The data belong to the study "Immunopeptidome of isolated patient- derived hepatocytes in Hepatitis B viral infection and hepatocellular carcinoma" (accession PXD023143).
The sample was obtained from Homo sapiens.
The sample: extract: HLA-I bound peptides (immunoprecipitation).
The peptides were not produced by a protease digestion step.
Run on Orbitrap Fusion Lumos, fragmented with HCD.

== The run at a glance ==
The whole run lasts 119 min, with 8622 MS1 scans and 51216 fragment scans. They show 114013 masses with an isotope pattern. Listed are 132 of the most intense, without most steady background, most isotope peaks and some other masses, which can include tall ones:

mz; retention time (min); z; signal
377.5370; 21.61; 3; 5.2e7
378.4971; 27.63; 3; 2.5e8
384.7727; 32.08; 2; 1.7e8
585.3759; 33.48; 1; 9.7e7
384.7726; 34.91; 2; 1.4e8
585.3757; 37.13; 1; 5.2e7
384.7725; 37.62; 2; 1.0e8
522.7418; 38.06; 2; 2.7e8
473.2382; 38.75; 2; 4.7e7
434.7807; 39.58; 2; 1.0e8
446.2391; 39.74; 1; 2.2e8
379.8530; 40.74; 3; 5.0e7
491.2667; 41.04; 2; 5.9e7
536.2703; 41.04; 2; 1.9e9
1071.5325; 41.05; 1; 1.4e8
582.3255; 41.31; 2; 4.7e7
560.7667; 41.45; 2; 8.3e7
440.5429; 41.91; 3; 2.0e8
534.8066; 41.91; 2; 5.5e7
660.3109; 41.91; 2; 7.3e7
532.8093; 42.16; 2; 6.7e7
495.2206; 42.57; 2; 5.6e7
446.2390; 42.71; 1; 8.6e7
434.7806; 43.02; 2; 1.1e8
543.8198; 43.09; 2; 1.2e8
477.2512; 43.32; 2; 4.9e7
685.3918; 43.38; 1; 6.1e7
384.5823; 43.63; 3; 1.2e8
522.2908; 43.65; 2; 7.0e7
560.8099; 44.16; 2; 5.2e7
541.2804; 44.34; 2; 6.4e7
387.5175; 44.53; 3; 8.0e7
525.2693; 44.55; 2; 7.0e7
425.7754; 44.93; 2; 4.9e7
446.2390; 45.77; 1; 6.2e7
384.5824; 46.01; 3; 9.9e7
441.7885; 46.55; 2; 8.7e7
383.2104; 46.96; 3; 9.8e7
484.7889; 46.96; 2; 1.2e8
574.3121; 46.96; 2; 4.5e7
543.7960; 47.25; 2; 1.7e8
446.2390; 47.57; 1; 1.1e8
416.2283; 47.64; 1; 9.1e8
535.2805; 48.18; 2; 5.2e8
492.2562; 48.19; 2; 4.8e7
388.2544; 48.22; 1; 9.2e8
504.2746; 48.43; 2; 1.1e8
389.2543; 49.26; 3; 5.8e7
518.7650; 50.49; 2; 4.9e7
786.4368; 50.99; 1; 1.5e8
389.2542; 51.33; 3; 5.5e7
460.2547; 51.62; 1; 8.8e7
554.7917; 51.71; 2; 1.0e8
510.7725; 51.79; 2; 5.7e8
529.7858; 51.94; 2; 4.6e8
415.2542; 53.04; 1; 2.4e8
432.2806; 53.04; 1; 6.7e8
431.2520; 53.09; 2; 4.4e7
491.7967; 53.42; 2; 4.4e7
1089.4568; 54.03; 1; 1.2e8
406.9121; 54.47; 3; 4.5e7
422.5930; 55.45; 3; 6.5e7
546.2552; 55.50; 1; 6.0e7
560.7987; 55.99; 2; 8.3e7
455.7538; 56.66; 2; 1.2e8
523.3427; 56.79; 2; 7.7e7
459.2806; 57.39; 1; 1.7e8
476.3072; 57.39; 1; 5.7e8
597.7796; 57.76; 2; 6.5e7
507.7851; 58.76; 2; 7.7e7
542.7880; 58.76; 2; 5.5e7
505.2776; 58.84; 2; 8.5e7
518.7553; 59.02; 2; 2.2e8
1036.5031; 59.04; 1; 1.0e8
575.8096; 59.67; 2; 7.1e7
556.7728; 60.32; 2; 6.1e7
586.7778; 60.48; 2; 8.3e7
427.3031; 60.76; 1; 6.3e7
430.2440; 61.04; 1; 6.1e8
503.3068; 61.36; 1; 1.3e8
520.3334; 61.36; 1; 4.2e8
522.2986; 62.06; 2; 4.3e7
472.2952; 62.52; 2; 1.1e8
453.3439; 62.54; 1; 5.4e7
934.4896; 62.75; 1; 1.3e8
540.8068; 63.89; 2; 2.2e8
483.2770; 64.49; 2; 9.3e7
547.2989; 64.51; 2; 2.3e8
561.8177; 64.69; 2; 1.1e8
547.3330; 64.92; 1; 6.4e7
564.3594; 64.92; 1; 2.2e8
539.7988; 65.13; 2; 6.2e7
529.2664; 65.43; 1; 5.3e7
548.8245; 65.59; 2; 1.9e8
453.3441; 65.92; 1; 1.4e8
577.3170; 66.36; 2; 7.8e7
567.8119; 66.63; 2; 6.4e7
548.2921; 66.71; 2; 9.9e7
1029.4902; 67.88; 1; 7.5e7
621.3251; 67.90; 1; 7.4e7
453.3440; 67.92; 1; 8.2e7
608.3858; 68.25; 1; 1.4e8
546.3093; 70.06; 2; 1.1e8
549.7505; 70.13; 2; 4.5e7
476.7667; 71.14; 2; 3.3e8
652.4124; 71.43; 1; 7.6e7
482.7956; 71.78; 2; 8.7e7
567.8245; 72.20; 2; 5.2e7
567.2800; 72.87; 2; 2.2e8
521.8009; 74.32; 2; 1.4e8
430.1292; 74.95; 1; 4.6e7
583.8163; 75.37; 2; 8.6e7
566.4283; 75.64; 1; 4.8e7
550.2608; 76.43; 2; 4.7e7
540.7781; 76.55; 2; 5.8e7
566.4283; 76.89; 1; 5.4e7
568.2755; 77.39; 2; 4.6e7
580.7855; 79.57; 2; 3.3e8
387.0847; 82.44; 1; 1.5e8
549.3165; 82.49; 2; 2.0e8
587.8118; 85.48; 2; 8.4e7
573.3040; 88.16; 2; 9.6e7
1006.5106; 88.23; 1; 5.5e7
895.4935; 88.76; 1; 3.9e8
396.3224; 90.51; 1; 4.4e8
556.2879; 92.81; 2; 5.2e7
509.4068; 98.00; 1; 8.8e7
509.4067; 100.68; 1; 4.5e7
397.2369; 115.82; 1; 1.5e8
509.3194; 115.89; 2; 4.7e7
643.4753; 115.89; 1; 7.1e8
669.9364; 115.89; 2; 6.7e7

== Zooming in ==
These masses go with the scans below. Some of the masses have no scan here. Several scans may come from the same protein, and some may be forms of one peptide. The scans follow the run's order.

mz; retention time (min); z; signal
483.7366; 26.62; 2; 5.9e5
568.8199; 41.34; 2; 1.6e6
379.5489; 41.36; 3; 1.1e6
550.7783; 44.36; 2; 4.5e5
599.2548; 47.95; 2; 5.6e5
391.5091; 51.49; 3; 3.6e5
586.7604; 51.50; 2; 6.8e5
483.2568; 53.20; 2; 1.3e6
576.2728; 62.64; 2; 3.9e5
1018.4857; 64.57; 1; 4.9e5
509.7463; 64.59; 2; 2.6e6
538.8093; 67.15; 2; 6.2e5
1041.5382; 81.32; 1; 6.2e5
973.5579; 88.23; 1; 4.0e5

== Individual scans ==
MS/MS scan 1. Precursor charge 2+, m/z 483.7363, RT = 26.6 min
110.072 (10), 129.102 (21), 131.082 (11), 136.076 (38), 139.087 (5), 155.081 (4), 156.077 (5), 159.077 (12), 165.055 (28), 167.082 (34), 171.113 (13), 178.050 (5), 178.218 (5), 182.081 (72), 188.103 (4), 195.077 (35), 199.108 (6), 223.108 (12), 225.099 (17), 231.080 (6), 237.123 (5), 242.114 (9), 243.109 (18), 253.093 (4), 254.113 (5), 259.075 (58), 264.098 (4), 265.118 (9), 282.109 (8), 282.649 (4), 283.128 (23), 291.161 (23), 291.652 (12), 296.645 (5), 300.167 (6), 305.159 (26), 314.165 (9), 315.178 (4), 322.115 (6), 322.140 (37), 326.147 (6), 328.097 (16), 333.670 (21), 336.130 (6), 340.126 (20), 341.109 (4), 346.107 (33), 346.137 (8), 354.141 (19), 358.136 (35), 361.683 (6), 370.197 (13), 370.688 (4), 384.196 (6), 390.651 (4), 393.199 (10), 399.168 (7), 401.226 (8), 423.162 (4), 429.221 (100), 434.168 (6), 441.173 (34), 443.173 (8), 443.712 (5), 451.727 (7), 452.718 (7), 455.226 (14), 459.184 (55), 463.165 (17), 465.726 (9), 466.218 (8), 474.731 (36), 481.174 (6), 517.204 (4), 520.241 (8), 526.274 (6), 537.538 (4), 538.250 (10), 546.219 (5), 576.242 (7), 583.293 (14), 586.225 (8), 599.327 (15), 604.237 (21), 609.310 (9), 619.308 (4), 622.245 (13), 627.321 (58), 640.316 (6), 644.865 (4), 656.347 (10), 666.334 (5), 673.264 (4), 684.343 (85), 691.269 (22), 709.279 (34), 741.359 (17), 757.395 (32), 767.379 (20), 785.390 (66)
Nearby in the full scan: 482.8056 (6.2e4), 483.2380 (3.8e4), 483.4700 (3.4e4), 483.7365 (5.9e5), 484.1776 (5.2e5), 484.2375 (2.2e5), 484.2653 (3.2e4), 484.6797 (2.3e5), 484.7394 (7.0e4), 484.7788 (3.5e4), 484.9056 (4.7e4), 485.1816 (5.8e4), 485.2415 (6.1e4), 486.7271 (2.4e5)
Fragment annotation:
136.08: Imm-Y
182.08: y1
265.12: y2-H2O
283.13: y2
305.16: b6-H2O++
314.17: b6++
315.18: b3
322.14: y3-H2O
333.67: b7-H2O++
384.20: b8-H2O++
393.20: b8++
401.23: a4
429.22: b4
474.73: precursor-H2O++
520.24: y5-H2O
526.27: b5
538.25: y5
599.33: a6
609.31: b6-H2O
627.32: b6
656.35: a7
666.33: b7-H2O
684.34: b7
757.40: a8
767.38: b8-H2O
785.39: b8
Best hit: RTGNPTGTY 99%
From: Probable ATP-dependent RNA helicase DDX5 (DDX5, P17844)

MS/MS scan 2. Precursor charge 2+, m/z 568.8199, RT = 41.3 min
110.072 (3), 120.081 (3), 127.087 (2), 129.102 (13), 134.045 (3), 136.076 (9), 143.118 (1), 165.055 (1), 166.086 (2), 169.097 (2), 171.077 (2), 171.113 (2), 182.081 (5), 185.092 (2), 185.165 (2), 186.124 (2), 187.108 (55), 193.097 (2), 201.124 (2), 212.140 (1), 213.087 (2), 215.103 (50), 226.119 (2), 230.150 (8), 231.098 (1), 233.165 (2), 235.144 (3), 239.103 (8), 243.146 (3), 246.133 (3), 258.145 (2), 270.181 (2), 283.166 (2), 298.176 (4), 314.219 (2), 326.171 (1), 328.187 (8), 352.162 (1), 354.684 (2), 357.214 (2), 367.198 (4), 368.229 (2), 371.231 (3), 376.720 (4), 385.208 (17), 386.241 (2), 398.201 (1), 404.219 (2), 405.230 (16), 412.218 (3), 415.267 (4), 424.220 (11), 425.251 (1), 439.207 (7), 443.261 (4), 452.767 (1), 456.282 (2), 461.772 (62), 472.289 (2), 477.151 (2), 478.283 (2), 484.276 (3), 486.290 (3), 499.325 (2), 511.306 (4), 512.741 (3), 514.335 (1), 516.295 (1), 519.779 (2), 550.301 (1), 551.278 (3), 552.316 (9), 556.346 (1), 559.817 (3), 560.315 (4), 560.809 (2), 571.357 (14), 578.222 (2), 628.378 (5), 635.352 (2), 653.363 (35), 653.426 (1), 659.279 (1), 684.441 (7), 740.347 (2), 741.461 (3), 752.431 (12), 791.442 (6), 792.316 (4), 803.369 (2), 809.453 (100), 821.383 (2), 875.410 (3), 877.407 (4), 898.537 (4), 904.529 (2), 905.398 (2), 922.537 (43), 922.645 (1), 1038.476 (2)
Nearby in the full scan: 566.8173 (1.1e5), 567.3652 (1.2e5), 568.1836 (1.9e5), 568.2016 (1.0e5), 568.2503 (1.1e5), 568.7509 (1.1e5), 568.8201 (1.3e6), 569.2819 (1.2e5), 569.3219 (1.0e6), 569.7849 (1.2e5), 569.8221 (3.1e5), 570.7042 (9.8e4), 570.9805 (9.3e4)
Fragment annotation:
136.08: Imm-Y
143.12: int IG-CO
171.11: int IG
182.08: y1
186.12: int KG
187.11: a2
201.12: int VT
212.14: int TK-H2O
215.10: b2
230.15: int TK
239.10: y2
243.15: int GKG
258.15: int GVT
270.18: int VIG
314.22: int KGK
328.19: b3
357.21: b7++
367.20: y3
371.23: int IGVT
376.72: y7++
385.21: b4
386.24: int GVTK
405.23: y8++
415.27: int TKGK
424.22: y4
452.77: y9-H2O++
456.28: a5
461.77: y9++
478.28: b10++
484.28: b5
511.31: y10++
552.32: y5
559.82: precursor-H2O++
560.32: precursor-H2O++ iso1
635.35: y6-H2O
653.36: y6
752.43: y7
791.44: y8-H2O
809.45: y8
898.54: b9
904.53: y9-H2O
922.54: y9
Best hit: DVIGVTKGKGY 99%
From: Large ribosomal subunit protein uL3 (RPL3, P39023)

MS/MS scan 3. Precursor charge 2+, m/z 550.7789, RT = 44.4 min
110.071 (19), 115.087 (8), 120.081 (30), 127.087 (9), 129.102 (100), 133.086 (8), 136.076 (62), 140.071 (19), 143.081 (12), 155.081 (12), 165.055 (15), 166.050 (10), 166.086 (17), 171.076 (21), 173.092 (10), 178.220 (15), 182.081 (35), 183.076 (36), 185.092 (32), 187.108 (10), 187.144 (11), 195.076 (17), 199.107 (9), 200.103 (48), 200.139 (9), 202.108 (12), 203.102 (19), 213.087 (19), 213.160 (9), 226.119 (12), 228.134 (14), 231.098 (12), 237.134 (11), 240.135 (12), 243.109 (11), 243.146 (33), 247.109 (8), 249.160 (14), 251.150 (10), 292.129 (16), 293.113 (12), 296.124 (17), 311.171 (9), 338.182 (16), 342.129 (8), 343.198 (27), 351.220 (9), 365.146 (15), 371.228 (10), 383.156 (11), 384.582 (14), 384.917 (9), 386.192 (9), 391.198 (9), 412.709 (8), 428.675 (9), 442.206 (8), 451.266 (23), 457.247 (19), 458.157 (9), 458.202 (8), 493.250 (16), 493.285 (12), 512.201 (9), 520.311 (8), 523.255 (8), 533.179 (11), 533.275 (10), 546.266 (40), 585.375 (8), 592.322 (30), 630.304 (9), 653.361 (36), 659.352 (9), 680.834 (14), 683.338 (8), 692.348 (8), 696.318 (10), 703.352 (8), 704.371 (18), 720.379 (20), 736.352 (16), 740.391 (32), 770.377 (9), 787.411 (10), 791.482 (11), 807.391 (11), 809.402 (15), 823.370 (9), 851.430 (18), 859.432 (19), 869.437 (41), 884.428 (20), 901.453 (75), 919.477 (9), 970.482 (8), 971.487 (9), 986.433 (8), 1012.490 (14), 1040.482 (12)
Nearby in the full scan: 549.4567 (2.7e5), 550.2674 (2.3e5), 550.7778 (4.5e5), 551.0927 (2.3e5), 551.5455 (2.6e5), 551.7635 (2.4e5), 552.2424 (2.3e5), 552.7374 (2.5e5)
Fragment annotation:
110.07: Imm-H
136.08: Imm-Y
182.08: y1
183.08: b2-NH3
200.10: b2
292.13: y2-H2O
293.11: y2-NH3
391.20: y3-H2O
442.21: b4
493.25: int NQIH
546.27: y4
659.35: y5
692.35: b6
770.38: y6-NH3
787.41: y6
884.43: y7-NH3
901.45: y7
919.48: b8
1012.49: y8-NH3
Best hit: AQNQIHVQY 99%
From: Reelin (RELN, P78509)

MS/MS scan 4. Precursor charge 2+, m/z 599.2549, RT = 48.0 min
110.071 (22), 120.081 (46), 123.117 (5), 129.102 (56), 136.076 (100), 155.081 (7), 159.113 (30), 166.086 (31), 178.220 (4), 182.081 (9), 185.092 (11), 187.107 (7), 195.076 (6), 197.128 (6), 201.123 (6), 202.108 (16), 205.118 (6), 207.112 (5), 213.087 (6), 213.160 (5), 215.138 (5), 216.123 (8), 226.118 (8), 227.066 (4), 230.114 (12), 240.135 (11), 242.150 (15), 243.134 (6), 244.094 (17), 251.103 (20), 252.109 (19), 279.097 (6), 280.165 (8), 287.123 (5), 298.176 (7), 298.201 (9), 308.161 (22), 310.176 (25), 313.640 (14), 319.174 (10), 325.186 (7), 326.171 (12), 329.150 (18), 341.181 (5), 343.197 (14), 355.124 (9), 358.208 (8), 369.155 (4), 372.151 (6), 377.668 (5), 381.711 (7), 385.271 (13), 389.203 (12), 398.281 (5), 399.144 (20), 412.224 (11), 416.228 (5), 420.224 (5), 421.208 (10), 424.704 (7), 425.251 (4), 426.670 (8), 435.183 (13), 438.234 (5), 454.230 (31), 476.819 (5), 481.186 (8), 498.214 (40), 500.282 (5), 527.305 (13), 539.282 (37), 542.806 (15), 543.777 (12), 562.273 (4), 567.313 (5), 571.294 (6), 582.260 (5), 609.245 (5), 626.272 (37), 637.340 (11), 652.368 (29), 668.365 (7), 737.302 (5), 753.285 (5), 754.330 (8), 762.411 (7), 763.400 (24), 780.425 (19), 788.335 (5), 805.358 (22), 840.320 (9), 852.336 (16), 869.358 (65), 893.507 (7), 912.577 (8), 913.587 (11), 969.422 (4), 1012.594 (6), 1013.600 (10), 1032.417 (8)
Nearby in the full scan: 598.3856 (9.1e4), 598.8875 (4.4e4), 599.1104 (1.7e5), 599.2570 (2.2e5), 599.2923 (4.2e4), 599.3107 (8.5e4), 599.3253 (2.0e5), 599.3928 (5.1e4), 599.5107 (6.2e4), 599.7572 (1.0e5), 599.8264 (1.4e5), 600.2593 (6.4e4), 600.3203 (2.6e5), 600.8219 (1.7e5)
Fragment annotation:
110.07: Imm-H
120.08: Imm-F
136.08: Imm-Y
166.09: y1
252.11: b2
313.64: b5++
329.15: y2
369.16: b6-NH3++
372.15: int QQD
377.67: b6++
399.14: b3
426.67: b7-NH3++
435.18: b7++
481.19: b4-NH3
498.21: b4
562.27: b5-CH4SO
609.25: b5-NH3
626.27: b5
737.30: b6-NH3
754.33: b6
805.36: b7-CH4SO
852.34: b7-NH3
869.36: b7
1032.42: b8
Best hit: NHM[Oxidation]VQQDYF 99%
From: Ran GTPase-activating protein 1 (RANGAP1, P46060)

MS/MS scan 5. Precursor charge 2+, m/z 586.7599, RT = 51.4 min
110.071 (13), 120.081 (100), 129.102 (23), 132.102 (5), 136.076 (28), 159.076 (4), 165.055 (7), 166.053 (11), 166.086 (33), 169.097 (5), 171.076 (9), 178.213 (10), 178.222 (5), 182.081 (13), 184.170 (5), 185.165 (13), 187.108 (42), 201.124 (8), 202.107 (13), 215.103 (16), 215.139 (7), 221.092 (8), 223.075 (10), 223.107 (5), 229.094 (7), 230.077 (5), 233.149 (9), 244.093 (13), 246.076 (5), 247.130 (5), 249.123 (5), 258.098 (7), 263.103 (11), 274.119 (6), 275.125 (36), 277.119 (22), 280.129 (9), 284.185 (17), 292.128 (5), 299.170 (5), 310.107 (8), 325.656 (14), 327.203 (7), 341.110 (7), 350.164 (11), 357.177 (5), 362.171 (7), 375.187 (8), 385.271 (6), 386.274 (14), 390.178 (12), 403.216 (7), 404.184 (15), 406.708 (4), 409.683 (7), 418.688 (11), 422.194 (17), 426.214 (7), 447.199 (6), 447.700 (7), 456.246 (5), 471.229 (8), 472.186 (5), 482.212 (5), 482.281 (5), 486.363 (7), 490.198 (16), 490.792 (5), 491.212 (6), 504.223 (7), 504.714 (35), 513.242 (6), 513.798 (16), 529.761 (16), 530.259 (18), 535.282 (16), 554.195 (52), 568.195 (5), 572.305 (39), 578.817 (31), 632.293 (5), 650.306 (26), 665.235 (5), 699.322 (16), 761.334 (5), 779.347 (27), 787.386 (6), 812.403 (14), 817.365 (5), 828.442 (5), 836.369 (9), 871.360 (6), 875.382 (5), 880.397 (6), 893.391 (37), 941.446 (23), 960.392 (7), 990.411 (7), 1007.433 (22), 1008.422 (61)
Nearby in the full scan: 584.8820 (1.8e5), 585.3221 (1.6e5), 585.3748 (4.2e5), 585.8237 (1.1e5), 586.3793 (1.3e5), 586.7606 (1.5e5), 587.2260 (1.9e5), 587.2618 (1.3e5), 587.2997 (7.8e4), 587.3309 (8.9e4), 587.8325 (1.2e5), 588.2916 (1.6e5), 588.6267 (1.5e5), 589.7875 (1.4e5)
Fragment annotation:
110.07: Imm-H
120.08: Imm-F
166.09: y1
229.09: int GGN
244.09: int EGG
247.13: a2
263.10: y2-NH3
275.13: b2
280.13: y2
325.66: b5++
390.18: b6++
404.18: b3-H2O
409.68: b7-H2O++
418.69: b7++
422.19: b3
447.20: b8++
504.22: b9++
535.28: b4
632.29: b5-H2O
650.31: b5
761.33: b6-H2O
779.35: b6
836.37: b7
875.38: b8-H2O
893.39: b8
990.41: b9-NH3
1007.43: b9
Best hit: HHFLDEGGNF 99%
From: Cytochrome P450 2C9 (CYP2C9, P11712)

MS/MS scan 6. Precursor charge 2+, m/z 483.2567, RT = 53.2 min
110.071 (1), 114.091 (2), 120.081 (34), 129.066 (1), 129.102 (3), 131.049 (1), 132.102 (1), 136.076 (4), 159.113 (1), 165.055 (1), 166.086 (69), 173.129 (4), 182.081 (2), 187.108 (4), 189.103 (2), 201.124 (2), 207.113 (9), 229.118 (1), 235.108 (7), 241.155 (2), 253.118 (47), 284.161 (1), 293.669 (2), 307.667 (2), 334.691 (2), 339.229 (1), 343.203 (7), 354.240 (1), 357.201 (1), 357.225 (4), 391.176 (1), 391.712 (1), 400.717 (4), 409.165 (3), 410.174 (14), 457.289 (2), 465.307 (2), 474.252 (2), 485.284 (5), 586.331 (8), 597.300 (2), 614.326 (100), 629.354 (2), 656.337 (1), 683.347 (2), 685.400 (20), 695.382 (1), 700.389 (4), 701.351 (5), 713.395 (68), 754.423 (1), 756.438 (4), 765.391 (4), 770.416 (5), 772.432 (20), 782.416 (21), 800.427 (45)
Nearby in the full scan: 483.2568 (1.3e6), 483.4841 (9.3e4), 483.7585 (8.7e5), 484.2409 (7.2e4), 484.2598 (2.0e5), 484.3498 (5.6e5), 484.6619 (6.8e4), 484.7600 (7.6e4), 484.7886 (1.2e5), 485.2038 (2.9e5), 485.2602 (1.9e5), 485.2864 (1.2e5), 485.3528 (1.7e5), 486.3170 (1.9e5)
Fragment annotation:
120.08: Imm-F
129.07: int GA
159.11: int VS-CO
166.09: y1
173.13: a2
187.11: int VS
201.12: b2
229.12: int EV
235.11: y2-H2O
253.12: y2
307.67: b6++
357.20: b7++
357.23: b3
391.71: b8-H2O++
400.72: b8++
457.29: a5
474.25: precursor-H2O++
485.28: b5
586.33: a6
597.30: b6-NH3
614.33: b6
685.40: a7
695.38: b7-H2O
713.40: b7
765.39: y7
772.43: a8
782.42: b8-H2O
800.43: b8
Best hit: SIRGAEVSF 99%
From: Reelin (RELN, P78509)

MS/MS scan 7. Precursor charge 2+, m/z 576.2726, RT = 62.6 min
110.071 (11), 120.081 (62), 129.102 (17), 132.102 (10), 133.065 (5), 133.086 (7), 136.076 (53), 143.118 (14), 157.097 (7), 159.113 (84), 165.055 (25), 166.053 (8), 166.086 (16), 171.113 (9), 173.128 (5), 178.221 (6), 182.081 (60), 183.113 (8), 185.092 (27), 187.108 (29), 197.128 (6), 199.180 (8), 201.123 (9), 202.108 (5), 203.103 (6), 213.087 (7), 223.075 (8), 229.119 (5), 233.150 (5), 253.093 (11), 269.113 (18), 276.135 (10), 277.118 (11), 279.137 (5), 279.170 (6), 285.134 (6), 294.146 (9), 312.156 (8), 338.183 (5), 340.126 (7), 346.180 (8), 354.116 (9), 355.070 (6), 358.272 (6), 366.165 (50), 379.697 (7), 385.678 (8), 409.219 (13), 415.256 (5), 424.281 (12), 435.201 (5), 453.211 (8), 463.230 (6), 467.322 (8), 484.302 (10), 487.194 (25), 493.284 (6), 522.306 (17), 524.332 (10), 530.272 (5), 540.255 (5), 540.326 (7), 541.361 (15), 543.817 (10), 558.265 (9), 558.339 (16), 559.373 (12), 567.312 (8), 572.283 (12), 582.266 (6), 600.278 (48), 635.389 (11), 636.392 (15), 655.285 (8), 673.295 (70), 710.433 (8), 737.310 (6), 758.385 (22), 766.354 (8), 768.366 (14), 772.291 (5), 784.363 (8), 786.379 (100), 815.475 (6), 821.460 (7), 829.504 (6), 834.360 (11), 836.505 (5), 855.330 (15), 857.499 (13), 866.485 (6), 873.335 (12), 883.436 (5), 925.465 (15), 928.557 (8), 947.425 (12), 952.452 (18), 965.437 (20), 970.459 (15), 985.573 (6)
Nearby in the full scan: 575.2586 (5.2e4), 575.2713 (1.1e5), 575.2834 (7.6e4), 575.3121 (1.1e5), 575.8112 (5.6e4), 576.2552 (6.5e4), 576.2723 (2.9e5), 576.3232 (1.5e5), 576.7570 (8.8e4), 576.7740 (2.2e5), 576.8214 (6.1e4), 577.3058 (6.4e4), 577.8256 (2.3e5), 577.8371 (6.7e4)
Fragment annotation:
110.07: Imm-H
120.08: Imm-F
136.08: Imm-Y
157.10: int PS-CO
159.11: a2
182.08: y1
185.09: int PS
187.11: b2
201.12: int DL-CO
229.12: int DL
253.09: int HD
269.11: y2
340.13: int SHD
366.17: y3
453.21: int SHDL
463.23: int HDLP
487.19: int FSHD
530.27: a5
540.26: b5-H2O
558.27: b5
655.29: b6-H2O
673.30: b6
758.39: a7
768.37: b7-H2O
786.38: b7
883.44: b8
947.43: y8-H2O
952.45: b9-H2O
965.44: y8
970.46: b9
Best hit: SVFSHDLPSY 99%
From: Reelin (RELN, P78509)

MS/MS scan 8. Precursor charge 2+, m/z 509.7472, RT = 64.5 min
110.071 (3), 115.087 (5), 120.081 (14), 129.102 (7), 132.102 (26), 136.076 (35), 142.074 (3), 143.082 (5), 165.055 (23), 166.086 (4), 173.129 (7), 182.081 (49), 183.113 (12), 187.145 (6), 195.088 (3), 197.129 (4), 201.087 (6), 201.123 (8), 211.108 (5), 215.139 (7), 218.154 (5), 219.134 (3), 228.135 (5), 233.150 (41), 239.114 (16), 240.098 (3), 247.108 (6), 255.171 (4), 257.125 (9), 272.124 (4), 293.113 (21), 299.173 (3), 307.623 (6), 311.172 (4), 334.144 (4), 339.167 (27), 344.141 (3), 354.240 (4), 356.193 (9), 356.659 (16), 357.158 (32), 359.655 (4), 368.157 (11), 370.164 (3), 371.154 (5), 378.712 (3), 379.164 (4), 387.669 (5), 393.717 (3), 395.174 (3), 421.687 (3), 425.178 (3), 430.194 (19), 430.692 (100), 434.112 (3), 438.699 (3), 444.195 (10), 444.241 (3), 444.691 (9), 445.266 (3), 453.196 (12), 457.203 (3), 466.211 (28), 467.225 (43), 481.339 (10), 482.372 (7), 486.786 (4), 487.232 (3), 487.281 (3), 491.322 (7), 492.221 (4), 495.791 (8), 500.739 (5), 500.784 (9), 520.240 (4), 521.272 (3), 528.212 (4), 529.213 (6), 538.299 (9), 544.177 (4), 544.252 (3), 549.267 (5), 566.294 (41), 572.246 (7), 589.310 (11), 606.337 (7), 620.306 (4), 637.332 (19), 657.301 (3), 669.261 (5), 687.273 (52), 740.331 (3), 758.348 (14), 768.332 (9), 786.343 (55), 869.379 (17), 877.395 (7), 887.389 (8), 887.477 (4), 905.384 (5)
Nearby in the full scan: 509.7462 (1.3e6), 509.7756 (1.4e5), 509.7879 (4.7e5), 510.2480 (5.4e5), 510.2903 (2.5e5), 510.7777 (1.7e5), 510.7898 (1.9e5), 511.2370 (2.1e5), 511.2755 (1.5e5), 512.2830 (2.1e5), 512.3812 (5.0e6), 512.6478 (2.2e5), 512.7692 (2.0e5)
Fragment annotation:
136.08: Imm-Y
182.08: y1
183.11: a2
211.11: b2
272.12: int AAE
293.11: y2-H2O
299.17: int QVA
311.17: a3
339.17: b3
356.19: int VQQ
453.20: y4
467.23: b4
500.74: precursor-H2O++
538.30: a5
549.27: b5-NH3
566.29: b5
620.31: b6-NH3
637.33: b6
Best hit: [Gln->pyro-Glu]-QVQQVAAEY 99%
From: Probable ATP-dependent RNA helicase DDX5 (DDX5, P17844)

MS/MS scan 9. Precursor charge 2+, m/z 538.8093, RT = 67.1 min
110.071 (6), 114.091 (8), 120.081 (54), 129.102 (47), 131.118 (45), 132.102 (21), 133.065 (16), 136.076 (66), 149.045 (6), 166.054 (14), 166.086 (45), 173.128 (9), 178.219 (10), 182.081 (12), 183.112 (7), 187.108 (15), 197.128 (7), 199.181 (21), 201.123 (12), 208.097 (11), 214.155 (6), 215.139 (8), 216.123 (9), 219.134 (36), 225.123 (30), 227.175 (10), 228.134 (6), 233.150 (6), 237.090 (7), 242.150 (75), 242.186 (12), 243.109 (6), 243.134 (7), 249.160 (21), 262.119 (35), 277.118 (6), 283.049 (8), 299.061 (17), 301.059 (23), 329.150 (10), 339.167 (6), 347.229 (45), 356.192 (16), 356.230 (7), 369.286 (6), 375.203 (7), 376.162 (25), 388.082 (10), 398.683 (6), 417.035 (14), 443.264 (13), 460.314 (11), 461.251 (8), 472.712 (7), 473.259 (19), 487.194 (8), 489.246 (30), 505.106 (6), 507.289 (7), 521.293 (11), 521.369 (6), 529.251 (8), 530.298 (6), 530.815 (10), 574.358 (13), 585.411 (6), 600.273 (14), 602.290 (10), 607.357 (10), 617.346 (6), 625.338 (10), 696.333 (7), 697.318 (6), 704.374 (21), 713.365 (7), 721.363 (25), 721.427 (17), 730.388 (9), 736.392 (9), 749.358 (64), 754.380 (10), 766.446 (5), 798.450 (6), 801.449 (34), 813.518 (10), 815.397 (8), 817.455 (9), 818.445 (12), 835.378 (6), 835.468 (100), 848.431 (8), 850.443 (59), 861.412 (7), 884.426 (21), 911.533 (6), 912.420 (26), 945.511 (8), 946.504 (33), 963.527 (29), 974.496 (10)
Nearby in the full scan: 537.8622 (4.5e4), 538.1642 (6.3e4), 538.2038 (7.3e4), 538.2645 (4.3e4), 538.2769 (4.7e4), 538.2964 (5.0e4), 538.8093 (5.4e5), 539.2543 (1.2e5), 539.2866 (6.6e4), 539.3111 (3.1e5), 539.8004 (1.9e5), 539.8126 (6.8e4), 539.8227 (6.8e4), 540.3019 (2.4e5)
Fragment annotation:
114.09: y1-H2O
120.08: Imm-F
132.10: y1
201.12: y2-H2O
214.16: a2
219.13: y2
225.12: b2-NH3
242.15: b2
339.17: b3-NH3
347.23: y3
356.19: b3
356.23: int NLK
375.20: int FNL
376.16: int NFN
443.26: int NLKS
460.31: y4
473.26: b8++
489.25: int NFNL
530.30: precursor-NH3++
574.36: y5
600.27: b5-NH3
713.37: b6-NH3
721.43: y6
730.39: b6
817.46: y7-H2O
818.45: y7-NH3
835.47: y7
945.51: b8
946.50: y8-NH3
963.53: y8
Best hit: LQNFNLKSL 99%
From: Cytochrome P450 2C9 (CYP2C9, P11712) (or a close relative)

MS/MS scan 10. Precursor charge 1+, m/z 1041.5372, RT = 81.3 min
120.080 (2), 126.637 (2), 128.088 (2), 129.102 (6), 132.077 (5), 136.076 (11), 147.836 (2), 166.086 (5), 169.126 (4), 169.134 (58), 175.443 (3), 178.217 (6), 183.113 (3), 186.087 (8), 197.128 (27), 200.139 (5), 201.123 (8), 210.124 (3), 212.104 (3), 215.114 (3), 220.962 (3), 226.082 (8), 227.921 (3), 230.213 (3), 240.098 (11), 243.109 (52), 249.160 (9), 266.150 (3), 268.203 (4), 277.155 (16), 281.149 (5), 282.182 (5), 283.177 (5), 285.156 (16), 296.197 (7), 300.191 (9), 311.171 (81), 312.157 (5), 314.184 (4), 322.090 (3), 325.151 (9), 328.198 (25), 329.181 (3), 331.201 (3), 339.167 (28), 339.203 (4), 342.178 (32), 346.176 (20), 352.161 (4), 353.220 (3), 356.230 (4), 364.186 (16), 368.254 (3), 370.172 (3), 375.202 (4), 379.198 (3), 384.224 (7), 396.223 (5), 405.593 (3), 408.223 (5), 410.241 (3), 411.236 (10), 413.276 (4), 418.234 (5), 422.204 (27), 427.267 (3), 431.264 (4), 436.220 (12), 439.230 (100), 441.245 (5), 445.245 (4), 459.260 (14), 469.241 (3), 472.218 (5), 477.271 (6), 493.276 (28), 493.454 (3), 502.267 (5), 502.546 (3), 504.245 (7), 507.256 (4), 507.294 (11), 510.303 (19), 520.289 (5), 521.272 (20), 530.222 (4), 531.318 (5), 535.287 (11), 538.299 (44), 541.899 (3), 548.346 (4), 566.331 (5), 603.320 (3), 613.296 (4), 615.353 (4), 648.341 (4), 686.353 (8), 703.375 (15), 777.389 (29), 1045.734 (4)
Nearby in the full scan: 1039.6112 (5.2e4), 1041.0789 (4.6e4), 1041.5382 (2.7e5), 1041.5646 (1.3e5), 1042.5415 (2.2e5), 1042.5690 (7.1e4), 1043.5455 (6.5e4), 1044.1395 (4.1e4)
Fragment annotation:
120.08: Imm-F
166.09: y1
212.10: a2
240.10: b2
311.17: a3
339.17: b3
375.20: y3-H2O
408.22: a4
436.22: b4
507.26: y4
507.29: a5
535.29: b5
686.35: y6-NH3
703.38: y6
777.39: b7
Best hit: [Gln->pyro-Glu]-QQVPVNQVF 99%
From: Large ribosomal subunit protein uL3 (RPL3, P39023)

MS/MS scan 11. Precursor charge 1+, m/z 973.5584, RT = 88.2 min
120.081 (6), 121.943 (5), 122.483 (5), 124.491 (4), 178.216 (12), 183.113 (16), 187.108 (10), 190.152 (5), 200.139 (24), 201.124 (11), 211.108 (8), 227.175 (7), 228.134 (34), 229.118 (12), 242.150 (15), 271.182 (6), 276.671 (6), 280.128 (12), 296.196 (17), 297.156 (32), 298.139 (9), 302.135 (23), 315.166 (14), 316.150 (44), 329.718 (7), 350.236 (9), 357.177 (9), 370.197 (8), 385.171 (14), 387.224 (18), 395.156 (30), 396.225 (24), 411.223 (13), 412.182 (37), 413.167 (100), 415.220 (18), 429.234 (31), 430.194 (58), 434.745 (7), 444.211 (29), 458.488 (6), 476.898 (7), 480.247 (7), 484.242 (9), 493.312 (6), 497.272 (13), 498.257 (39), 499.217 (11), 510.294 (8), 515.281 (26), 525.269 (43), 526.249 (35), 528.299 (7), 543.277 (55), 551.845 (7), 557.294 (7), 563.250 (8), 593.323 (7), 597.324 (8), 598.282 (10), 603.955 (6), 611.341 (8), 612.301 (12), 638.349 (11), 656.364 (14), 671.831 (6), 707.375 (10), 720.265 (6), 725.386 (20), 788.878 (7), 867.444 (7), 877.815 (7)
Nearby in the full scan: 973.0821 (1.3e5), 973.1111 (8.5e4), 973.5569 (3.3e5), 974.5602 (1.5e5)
Fragment annotation:
200.14: a2
228.13: b2
298.14: int SDL-H2O
302.14: int VSD
315.17: b3
316.15: int SDL
412.18: b4-H2O
413.17: b4-NH3
415.22: int VSDL
429.23: int SDLI
430.19: b4
515.28: a5
525.27: b5-H2O
526.25: b5-NH3
543.28: b5
638.35: b6-H2O
656.36: b6
725.39: b7-H2O
Best hit: QVSDLISVL 98%
From: Probable ATP-dependent RNA helicase DDX5 (DDX5, P17844)

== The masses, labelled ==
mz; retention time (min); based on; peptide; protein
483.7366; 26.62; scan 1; RTGNPTGTY; DDX5
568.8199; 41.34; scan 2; DVIGVTKGKGY; RPL3
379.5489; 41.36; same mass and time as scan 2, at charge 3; DVIGVTKGKGY; RPL3
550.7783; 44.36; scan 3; AQNQIHVQY; RELN
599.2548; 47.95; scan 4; NHM[Oxidation]VQQDYF; RANGAP1
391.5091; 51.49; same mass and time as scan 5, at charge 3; HHFLDEGGNF; CYP2C9
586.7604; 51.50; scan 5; HHFLDEGGNF; CYP2C9
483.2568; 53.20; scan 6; SIRGAEVSF; RELN
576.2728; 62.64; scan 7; SVFSHDLPSY; RELN
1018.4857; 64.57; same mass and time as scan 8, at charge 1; [Gln->pyro-Glu]-QVQQVAAEY; DDX5
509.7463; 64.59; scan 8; [Gln->pyro-Glu]-QVQQVAAEY; DDX5
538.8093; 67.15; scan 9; LQNFNLKSL; CYP2C9 (or a close relative)
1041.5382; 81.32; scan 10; [Gln->pyro-Glu]-QQVPVNQVF; RPL3
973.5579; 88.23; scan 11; QVSDLISVL; DDX5

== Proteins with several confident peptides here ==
- Scans 1, 8 and 11: 3 peptides of Probable ATP-dependent RNA helicase DDX5 (DDX5, P17844). These scans cover residues 182-190, 452-460 and 559-567 of its 614 residues.
- Scans 2 and 10: 2 peptides of Large ribosomal subunit protein uL3 (RPL3, P39023). These scans cover residues 203-211 and 218-228 of its 403 residues.
- Scans 3, 6 and 7: 3 peptides of Reelin (RELN, P78509). These scans cover residues 728-736, 2770-2778 and 3259-3268 of its 3460 residues.
- Scans 5 and 9: 2 peptides of Cytochrome P450 2C9 (CYP2C9, P11712). These scans cover residues 410-419 and 453-461 of its 490 residues. 1 of the peptides could also come from a close relative.